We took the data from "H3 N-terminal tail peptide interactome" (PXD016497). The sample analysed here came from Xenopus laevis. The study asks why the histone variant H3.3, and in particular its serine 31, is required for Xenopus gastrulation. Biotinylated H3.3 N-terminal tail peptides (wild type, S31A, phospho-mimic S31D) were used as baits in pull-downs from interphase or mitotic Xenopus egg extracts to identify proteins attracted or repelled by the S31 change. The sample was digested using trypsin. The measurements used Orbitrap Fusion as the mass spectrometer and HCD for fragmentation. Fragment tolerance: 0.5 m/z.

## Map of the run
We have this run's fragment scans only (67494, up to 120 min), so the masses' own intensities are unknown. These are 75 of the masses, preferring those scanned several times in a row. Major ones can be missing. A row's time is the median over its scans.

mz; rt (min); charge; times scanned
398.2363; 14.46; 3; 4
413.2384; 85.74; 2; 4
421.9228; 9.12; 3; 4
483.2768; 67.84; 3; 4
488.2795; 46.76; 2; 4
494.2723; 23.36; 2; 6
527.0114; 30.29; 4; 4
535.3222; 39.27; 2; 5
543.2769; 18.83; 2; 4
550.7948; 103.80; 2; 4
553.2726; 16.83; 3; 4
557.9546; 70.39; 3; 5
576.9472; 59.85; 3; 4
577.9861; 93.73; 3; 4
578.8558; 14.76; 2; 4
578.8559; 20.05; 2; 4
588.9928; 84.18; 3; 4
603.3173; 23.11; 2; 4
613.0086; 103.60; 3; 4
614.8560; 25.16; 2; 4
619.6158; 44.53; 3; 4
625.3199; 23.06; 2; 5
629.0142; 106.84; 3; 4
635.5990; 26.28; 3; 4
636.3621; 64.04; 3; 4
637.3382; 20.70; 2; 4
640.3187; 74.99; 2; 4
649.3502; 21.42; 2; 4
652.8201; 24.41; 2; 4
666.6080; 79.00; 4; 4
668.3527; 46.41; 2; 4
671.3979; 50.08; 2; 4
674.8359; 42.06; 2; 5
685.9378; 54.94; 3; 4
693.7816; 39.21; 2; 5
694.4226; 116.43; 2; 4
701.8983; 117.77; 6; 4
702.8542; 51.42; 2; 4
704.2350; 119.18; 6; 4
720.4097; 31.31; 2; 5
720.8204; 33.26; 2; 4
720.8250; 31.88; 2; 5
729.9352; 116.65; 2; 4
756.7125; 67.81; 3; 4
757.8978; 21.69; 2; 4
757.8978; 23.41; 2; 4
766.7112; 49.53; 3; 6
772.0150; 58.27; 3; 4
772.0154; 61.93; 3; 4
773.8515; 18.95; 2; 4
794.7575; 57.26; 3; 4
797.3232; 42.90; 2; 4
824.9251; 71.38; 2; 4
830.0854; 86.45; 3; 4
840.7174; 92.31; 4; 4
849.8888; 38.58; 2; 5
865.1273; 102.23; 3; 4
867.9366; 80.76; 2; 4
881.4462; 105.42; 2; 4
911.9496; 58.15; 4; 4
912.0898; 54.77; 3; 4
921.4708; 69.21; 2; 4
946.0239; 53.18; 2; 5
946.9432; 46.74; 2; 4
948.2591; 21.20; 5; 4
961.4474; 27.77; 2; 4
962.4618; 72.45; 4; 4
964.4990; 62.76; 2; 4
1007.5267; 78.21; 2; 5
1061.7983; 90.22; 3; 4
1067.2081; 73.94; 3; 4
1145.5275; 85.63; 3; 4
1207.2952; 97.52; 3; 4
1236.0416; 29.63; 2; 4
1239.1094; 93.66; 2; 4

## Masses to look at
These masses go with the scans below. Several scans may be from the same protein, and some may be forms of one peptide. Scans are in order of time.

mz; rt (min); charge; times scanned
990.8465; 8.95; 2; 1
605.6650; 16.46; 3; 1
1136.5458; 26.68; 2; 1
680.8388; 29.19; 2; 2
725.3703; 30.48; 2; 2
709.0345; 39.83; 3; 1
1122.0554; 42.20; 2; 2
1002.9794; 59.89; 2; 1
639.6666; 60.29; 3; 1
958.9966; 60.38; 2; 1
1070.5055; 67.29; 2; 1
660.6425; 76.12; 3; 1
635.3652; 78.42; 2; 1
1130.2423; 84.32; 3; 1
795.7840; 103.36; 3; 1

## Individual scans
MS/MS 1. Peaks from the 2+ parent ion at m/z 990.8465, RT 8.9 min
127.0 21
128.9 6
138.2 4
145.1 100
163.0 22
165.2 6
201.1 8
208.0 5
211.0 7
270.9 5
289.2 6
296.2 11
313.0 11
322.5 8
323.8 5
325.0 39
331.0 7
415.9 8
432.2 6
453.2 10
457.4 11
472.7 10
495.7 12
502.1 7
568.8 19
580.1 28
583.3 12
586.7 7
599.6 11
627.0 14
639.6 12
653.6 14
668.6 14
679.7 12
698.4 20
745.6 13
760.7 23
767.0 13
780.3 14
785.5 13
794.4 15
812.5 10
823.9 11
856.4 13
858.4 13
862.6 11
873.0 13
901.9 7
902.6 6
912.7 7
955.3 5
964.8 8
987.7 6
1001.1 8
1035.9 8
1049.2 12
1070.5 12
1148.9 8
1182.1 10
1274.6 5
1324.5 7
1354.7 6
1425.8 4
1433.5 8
Annotated peaks: none made
Call: none found

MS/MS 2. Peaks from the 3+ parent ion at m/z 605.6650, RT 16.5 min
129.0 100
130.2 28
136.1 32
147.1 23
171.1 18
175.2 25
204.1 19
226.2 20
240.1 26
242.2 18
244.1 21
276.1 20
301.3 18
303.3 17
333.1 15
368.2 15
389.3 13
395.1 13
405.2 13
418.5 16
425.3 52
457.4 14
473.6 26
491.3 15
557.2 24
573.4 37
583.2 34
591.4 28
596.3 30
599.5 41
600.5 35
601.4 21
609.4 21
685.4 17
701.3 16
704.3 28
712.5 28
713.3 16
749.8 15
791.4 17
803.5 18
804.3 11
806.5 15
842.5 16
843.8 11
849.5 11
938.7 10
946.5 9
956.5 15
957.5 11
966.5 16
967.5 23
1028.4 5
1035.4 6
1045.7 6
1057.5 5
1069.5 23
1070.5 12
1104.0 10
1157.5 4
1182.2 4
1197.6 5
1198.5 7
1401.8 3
Annotated peaks: y1-H2O 129.0 | b8++ 425.3 | prec-H2O+++ 599.5 | Imm-Y 136.1 | b6-NH3 596.3 | b7 712.5 | y7 704.3 | b16+++ or y16-H2O+++ 557.2 | y1 147.1 | y2 204.1 | y8 803.5 | b7 M+1 713.3 | y9 966.5 | y13++ 701.3 | b14++ 749.8 | b15++ or y15-H2O++ 806.5 | y16++ 843.8 | y8 M+1 804.3 | b8 849.5
Call: KGQTVVVHYVGSLENGK
ID confidence: near certain
Source protein: Peptidyl-prolyl cis-trans isomerase FKBP1A (fkbp1a, O42123)

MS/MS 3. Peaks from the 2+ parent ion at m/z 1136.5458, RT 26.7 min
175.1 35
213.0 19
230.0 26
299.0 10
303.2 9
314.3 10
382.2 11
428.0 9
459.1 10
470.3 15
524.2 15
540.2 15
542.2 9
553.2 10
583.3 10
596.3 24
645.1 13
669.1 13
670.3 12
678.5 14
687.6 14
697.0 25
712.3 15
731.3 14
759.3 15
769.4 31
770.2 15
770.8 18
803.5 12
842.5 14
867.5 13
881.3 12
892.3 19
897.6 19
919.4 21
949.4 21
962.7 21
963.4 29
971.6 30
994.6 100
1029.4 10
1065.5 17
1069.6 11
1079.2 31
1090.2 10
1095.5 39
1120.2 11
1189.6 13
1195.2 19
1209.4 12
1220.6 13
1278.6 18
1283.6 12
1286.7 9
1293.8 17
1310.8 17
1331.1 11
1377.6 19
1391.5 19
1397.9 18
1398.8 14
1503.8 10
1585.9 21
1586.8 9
Annotated peaks: y9 994.6 | y10 1095.5 | y1 175.1 | y7 769.4 | y19++ 971.6 | b2 230.0 | y15 1585.9 | y8 897.6 | b2-NH3 213.0 | b13 1278.6 | y13 1397.9 | y12 1310.8 | y13 M+1 1398.8 | y11 1209.4 | y4 459.1 | b15 1503.8 | y15 M+1 1586.8 | a3 303.2 | b4 428.0
Call: NDTPSATSTSTNTPQPVNNAVR
ID confidence: near certain
Source protein: a variant or close relative of Bromodomain adjacent to zinc finger domain protein 1A (baz1a.L, A0A1L8FAQ0)

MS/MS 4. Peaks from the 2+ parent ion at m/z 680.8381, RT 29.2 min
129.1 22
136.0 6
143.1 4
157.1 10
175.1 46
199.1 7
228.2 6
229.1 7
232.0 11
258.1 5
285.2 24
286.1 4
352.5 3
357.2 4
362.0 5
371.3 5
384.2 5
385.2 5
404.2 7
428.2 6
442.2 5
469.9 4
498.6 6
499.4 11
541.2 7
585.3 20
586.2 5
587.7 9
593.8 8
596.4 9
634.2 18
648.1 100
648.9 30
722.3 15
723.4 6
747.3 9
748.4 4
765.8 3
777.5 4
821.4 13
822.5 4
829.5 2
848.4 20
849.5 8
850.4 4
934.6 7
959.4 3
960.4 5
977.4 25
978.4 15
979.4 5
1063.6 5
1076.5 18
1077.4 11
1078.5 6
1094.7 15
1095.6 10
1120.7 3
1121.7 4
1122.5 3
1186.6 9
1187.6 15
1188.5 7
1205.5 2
Annotated peaks: y1 175.1 | y9 977.4 | b3 285.2 | a2 129.1 | y8 848.4 | y10 1076.5 | y6 634.2 | y9 M+1 978.4 | y11-NH3 1187.6 | y2 232.0 | y10 M+1 1077.4 | b2 157.1 | b12 1186.6 | b6-H2O 596.4 | y7 747.3 | y8 M+1 849.5 | y11-NH3 M+1 1188.5 | y4 404.2 | b4 384.2 | y9-NH3 960.4 | y7 M+1 748.4 | y9-H2O 959.4
Call: GVQVETITEGDGR
ID confidence: near certain
Source protein: Peptidyl-prolyl cis-trans isomerase FKBP1A (fkbp1a, O42123)

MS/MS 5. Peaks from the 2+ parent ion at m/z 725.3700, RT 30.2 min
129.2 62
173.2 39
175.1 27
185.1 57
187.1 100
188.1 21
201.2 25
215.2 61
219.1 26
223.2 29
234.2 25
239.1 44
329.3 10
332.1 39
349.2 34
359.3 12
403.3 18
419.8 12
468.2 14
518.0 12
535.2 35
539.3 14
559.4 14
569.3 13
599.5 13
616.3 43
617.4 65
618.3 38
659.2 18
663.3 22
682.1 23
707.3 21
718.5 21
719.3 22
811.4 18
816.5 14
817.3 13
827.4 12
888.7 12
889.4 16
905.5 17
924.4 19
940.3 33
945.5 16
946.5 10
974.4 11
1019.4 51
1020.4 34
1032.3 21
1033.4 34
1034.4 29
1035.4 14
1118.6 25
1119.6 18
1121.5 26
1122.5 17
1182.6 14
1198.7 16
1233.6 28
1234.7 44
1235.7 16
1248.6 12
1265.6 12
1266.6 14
Annotated peaks: y1-H2O 129.2 | b2 185.1 | y9 1019.4 | b3 332.1 | y5 535.2 | y9 M+1 1020.4 | y3 349.2 | y10 1118.6 | y2 234.2 | y6 663.3 | b6 659.2 | a4 403.3 | y10 M+1 1119.6 | y8 905.5 | b11-H2O 1198.7 | y11 1265.6 | y11-NH3 1248.6
Call: LAFVNNQQSVDSK
ID confidence: near certain
Source protein: LisH domain and HEAT repeat-containing protein KIAA1468 (XELAEV_18031539mg, A0A974HFS5)

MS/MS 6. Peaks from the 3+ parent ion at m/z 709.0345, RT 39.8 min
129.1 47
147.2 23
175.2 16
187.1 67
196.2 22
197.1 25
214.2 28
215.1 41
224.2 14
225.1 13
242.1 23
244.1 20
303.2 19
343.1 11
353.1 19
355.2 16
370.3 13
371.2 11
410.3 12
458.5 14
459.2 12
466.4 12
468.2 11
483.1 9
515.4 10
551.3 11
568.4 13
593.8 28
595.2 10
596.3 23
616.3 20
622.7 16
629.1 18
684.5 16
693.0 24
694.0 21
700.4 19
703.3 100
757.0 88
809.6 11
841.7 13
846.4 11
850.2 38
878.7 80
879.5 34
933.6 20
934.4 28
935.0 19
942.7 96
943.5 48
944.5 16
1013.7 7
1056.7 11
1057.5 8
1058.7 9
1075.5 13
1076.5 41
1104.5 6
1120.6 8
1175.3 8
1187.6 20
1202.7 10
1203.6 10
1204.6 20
Annotated peaks: prec-H2O+++ 703.3 | y16++ 942.7 | y13++ 757.0 | y15++ 878.7 | y14++ 850.2 | a2 or b4++ 214.2 | y12++ 693.0 | b2 242.1 | b5-NH3 or b10-H2O++ 596.3 | y5 616.3 | y16-H2O++ 933.6 | y2 303.2 | b3-NH3 353.1 | y11++ 629.1 | y1 175.2 | b2-H2O 224.2 | b3 370.3 | y9++ 515.4
Call: QLQGWQQNLIGSRPSEQR
ID confidence: near certain
Source protein: Sperm-associated antigen 5 (spag5.L, A0A1L8HD59)

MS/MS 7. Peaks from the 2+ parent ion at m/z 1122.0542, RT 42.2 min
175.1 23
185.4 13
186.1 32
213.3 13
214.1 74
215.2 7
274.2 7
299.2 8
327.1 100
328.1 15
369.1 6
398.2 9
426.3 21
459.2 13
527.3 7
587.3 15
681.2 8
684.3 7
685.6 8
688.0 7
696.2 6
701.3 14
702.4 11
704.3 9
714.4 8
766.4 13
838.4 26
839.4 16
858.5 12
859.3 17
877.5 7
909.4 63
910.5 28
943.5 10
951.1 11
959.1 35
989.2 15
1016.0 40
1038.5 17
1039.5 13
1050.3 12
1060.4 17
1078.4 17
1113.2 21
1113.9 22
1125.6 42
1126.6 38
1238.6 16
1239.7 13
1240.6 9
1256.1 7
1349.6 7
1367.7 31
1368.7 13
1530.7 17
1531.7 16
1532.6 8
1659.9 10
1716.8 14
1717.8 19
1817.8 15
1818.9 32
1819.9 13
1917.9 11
Annotated peaks: b3 327.1 | b2 214.1 | y8 909.4 | y10 1125.6 | y18++ 1016.0 | y10 M+1 1126.6 | y17++ 959.1 | a2 186.1 | y12 1367.7 | y8 M+1 910.5 | y7 838.4 | y1 175.1 | prec-H2O++ 1113.2 | b4 426.3 | y9 1038.5 | y13 1530.7 | b8-NH3 859.3 | y11 1238.6 | y7 M+1 839.4 | y13 M+1 1531.7 | y5 587.3 | y16 1817.8 | y15 1716.8 | y6 701.3 | y11 M+1 1239.7 | y4 459.2 | y9 M+1 1039.5 | y12 M+1 1368.7 | y14 1659.9 | a4 398.2 | a3 299.2 | y2 274.2 | y12-H2O 1349.6 | b5 527.3 | b7-NH3 696.2
Call: NVLVTGEYELSEAHNQGQVR
ID confidence: near certain
Source protein: MGC85513 protein (tmed10.L, Q9PT59)

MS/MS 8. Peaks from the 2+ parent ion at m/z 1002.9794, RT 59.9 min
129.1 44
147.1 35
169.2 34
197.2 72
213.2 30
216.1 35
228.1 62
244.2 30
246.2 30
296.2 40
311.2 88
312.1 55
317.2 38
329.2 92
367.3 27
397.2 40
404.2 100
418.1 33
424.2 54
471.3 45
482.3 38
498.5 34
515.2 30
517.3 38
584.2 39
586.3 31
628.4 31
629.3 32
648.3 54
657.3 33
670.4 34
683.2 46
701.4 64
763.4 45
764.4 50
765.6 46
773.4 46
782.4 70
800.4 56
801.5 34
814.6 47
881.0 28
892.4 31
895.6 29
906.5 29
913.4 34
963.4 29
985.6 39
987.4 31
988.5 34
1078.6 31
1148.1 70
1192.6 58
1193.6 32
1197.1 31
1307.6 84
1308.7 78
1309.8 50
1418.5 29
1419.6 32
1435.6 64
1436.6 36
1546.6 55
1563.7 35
Annotated peaks: y4 404.2 | b3 329.2 | b3-H2O 311.2 | y12 1307.6 | y12 M+1 1308.7 | y14++ 782.4 | y13 1435.6 | b2 228.1 | y11 1192.6 | y6 648.3 | y7 763.4 | y1-H2O 129.1 | y9++ 482.3 | y5 517.3 | y3 317.2 | y13 M+1 1436.6 | y14 1563.7 | y1 147.1 | a6 670.4 | y11 M+1 1193.6 | y10 1078.6 | y8 892.4 | y2 246.2 | y9 963.4 | y13-NH3 1418.5
Call: INTLQQDNDAEDMISAVK
ID confidence: near certain
Source protein: Tyrosine-protein kinase BAZ1B (XELAEV_18011800mg, A0A974DMJ9)

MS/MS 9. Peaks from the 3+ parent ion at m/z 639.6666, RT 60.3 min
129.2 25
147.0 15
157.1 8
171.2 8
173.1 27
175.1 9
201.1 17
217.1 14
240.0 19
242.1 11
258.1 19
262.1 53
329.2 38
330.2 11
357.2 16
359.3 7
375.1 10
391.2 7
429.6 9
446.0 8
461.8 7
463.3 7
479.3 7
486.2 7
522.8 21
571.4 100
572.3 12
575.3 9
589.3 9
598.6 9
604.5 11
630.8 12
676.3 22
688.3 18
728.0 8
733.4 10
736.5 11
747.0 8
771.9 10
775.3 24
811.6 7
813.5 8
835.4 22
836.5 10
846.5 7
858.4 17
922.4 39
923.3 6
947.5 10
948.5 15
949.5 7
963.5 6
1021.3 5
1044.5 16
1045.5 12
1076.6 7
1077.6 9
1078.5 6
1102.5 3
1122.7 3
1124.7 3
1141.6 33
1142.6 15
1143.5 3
Annotated peaks: y10++ 571.4 | b2 262.1 | y3 329.2 | y10 1141.6 | y9++ 522.8 | y9 1044.5 | b3-H2O 357.2 | y10 M+1 1142.6 | y9 M+1 1045.5 | y5 604.5 | y13++ 736.5 | b3 375.1 | y6 733.4 | y8 947.5 | y14++ 771.9 | y1 175.1 | b4 446.0 | y1-H2O 157.1 | y7 846.5
Call: FNIADNTPPTLEFKPGR
ID confidence: near certain
Source protein: Bromodomain adjacent to zinc finger domain protein 1A (baz1a.L, A0A1L8FAQ0)

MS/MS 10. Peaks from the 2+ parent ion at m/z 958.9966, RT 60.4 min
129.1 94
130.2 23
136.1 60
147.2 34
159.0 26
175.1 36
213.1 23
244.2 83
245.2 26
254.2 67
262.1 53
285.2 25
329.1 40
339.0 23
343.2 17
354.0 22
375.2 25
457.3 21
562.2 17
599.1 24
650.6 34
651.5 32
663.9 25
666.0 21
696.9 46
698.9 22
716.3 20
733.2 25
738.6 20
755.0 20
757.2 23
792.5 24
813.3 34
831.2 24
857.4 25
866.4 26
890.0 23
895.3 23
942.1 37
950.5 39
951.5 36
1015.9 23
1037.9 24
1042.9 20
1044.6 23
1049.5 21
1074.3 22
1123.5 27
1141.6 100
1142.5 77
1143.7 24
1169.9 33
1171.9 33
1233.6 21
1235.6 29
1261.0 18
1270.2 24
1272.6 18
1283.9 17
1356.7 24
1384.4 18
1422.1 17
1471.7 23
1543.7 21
Same neutral mass as scan 9, at another charge and at about the same time. Recurring here: scan 9's b2, b3, y1, y3, y9 and y10.
Annotated peaks: y10 1141.6 | b2-H2O 244.2 | y10 M+1 1142.5 | b2 262.1 | y3 329.1 | y1 175.1 | y10-H2O 1123.5 | b3 375.2 | y12 1356.7 | y13 1471.7 | y9 1044.6 | y4 457.3 | y6-NH3 716.3
Call: FNIADNTPPTLEFKPGR
ID confidence: near certain
Source protein: Bromodomain adjacent to zinc finger domain protein 1A (baz1a.L, A0A1L8FAQ0)

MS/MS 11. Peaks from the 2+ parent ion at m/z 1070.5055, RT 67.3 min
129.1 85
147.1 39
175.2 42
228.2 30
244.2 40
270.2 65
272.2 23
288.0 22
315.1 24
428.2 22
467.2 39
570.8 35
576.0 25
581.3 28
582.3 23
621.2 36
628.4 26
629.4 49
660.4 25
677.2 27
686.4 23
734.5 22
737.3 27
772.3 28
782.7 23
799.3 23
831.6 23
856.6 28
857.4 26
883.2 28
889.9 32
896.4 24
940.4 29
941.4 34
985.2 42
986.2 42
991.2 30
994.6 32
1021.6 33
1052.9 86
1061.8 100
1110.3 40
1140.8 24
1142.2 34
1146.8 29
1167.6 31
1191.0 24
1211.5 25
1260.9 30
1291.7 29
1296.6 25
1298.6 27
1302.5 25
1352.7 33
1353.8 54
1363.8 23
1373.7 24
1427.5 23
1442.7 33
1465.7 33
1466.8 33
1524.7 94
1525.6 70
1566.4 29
Annotated peaks: prec-H2O++ 1061.8 | y14 1524.7 | y14 M+1 1525.6 | b3-H2O 270.2 | y1 175.2 | a2 147.1 | y5 621.2 | y8 940.4 | y12 1298.6 | y11 1211.5 | y13 1427.5 | b3 288.0
Call: SSLLTNPESTVAGFDSETER
ID confidence: near certain
Source protein: IQ domain-containing protein C (XELAEV_18012550mg, A0A974DNB7)

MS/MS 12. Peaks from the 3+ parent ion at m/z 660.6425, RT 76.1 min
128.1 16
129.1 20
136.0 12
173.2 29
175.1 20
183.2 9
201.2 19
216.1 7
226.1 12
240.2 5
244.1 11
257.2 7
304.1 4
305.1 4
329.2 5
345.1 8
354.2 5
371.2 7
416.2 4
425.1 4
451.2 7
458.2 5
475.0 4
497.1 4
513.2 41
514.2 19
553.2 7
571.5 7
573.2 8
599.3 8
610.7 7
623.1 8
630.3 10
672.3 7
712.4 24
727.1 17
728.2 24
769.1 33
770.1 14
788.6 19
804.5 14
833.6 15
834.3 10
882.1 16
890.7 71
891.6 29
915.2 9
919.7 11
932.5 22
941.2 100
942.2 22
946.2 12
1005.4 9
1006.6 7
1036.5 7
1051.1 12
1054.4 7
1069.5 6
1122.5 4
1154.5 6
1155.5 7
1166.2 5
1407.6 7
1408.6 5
Annotated peaks: y14++ 941.2 | y13++ 890.7 | y11+++ 513.2 | y11++ 769.1 | a2 173.2 | y10++ 712.4 | y1 175.1 | b2 201.2 | y5 727.1 | y12++ 833.6 | Imm-Y 136.0 | y3++ 226.1 | b2-H2O 183.2 | y7 1005.4 | y3 451.2 | y7 M+1 1006.6 | a4 416.2 | y2 304.1
Call: VTNEIFRDYDEFFER
ID confidence: near certain
Source protein: Bromodomain adjacent to zinc finger domain protein 1A (baz1a.L, A0A1L8FAQ0)

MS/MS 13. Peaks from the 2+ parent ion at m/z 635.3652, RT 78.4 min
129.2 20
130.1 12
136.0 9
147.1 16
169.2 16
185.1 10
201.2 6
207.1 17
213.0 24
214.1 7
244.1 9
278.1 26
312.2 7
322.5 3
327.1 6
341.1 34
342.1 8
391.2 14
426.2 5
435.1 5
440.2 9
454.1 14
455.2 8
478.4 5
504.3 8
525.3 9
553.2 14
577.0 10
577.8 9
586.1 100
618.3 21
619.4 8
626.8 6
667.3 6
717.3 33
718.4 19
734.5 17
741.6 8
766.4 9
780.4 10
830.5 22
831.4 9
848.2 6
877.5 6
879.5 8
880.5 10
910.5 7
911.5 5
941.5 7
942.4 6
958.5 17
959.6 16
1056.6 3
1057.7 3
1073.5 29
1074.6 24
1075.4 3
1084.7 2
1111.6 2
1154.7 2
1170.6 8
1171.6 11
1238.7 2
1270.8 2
Annotated peaks: y10++ 586.1 | y6 717.3 | y9 1073.5 | y2 278.1 | y9 M+1 1074.6 | y7 830.5 | y5 618.3 | y1-H2O 129.2 | y6 M+1 718.4 | y8 958.5 | y1 147.1 | a2 169.2 | b5 553.2 | y3 391.2 | y7 M+1 831.4 | b7 766.4 | b4 440.2 | y10 1170.6 | y5 M+1 619.4 | b8 879.5 | y4 504.3 | b3 312.2 | y8-NH3 941.5 | y9-NH3 1056.6
Call: VPDQLVNLIMK
ID confidence: near certain
Source protein: MGC85513 protein (tmed10.L, Q9PT59)

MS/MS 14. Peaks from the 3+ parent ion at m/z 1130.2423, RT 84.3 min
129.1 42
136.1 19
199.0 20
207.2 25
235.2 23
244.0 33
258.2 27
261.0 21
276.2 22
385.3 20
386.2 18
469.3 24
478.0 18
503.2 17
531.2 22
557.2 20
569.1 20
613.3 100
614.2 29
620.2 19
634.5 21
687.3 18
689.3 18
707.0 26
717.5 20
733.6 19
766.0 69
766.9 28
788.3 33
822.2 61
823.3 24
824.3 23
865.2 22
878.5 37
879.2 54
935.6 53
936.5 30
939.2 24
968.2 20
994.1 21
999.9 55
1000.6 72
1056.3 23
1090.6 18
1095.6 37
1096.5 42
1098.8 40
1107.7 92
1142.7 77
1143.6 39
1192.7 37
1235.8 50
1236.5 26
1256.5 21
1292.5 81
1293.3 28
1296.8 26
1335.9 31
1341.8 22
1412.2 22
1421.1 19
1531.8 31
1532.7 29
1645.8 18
Annotated peaks: y5 613.3 | y24++ 1292.5 | y21++ 1142.7 | y23++ 1235.8 | y1-H2O 129.1 | y10 1095.6 | b8-H2O 788.3 | y14 1531.8 | y14 M+1 1532.7 | y5 M+1 614.2 | y2-NH3 258.2 | b7 707.0 | a2 207.2 | b2 235.2 | y25++ 1341.8 | b5-H2O 531.2 | y18++ 994.1 | b13-NH3 1256.5 | y3-H2O 385.3 | y27++ 1421.1 | b6 620.2 | y15 1645.8 | b7-H2O 689.3 | b4 478.0
Call: SFQDAASVLSVAPEIEVNPDSHPTANVPLQQK
ID confidence: very likely
Source protein: Sperm-associated antigen 5 (spag5.L, A0A1L8HD59)

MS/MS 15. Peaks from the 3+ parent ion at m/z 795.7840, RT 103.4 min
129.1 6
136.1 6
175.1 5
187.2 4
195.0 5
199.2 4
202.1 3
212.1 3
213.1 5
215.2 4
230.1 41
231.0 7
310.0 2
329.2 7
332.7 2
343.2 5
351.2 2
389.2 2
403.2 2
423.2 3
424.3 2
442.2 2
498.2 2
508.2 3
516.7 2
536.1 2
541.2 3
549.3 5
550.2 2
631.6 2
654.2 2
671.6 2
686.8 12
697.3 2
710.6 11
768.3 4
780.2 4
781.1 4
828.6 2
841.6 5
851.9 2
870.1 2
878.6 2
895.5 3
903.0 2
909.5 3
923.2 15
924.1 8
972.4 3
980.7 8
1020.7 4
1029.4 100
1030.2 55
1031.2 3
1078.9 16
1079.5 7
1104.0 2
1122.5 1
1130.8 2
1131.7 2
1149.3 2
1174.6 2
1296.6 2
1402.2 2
Annotated peaks: y17++ 1029.4 | b2 230.1 | y18++ 1078.9 | y15++ 923.2 | y17+++ 686.8 | y12++ 710.6 | y16++ 980.7 | b9 1079.5 | b3 329.2 | Imm-Y 136.1 | y14++ 841.6 | b2-NH3 213.1 | y1 175.1 | y8 909.5 | b2-H2O 212.1 | a2 202.1 | b5 541.2 | b10-H2O 1174.6
Call: TQVPDYFDIIQRPIALNLIR
ID confidence: near certain
Source protein: Bromodomain adjacent to zinc finger domain protein 1A (baz1a.L, A0A1L8FAQ0)

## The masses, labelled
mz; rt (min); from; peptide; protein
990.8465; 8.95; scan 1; unlabelled; -
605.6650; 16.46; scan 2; KGQTVVVHYVGSLENGK; fkbp1a
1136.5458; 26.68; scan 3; NDTPSATSTSTNTPQPVNNAVR; a variant or close relative of baz1a.L
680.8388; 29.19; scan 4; GVQVETITEGDGR; fkbp1a
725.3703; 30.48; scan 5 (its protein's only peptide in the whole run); LAFVNNQQSVDSK; LisH domain and HEAT repeat-containing protein KIAA1468 (A0A974HFS5) (rests on one peptide)
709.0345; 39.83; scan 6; QLQGWQQNLIGSRPSEQR; spag5.L
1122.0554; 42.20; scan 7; NVLVTGEYELSEAHNQGQVR; tmed10.L
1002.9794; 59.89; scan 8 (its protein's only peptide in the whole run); INTLQQDNDAEDMISAVK; Tyrosine-protein kinase BAZ1B (A0A974DMJ9) (rests on one peptide)
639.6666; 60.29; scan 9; FNIADNTPPTLEFKPGR; baz1a.L
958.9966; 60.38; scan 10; FNIADNTPPTLEFKPGR; baz1a.L
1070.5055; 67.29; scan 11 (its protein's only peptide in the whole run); SSLLTNPESTVAGFDSETER; IQ domain-containing protein C (A0A974DNB7) (rests on one peptide)
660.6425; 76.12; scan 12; VTNEIFRDYDEFFER; baz1a.L
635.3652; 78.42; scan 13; VPDQLVNLIMK; tmed10.L
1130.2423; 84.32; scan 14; SFQDAASVLSVAPEIEVNPDSHPTANVPLQQK; spag5.L
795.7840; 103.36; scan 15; TQVPDYFDIIQRPIALNLIR; baz1a.L

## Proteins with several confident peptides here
- Scans 2 and 4: 2 peptides of Peptidyl-prolyl cis-trans isomerase FKBP1A (fkbp1a, O42123). These scans cover residues 2-14 and 19-35 of its 108 residues.
- Scans 3, 9, 10, 12 and 15: 4 peptides of Bromodomain adjacent to zinc finger domain protein 1A (baz1a.L, A0A1L8FAQ0) or of its close relatives.
- Scans 6 and 14: 2 peptides of Sperm-associated antigen 5 (spag5.L, A0A1L8HD59). These scans cover residues 415-446 and 718-735 of its 1510 residues.
- Scans 7 and 13: 2 peptides of MGC85513 protein (tmed10.L, Q9PT59). These scans cover residues 39-58 and 105-115 of its 207 residues.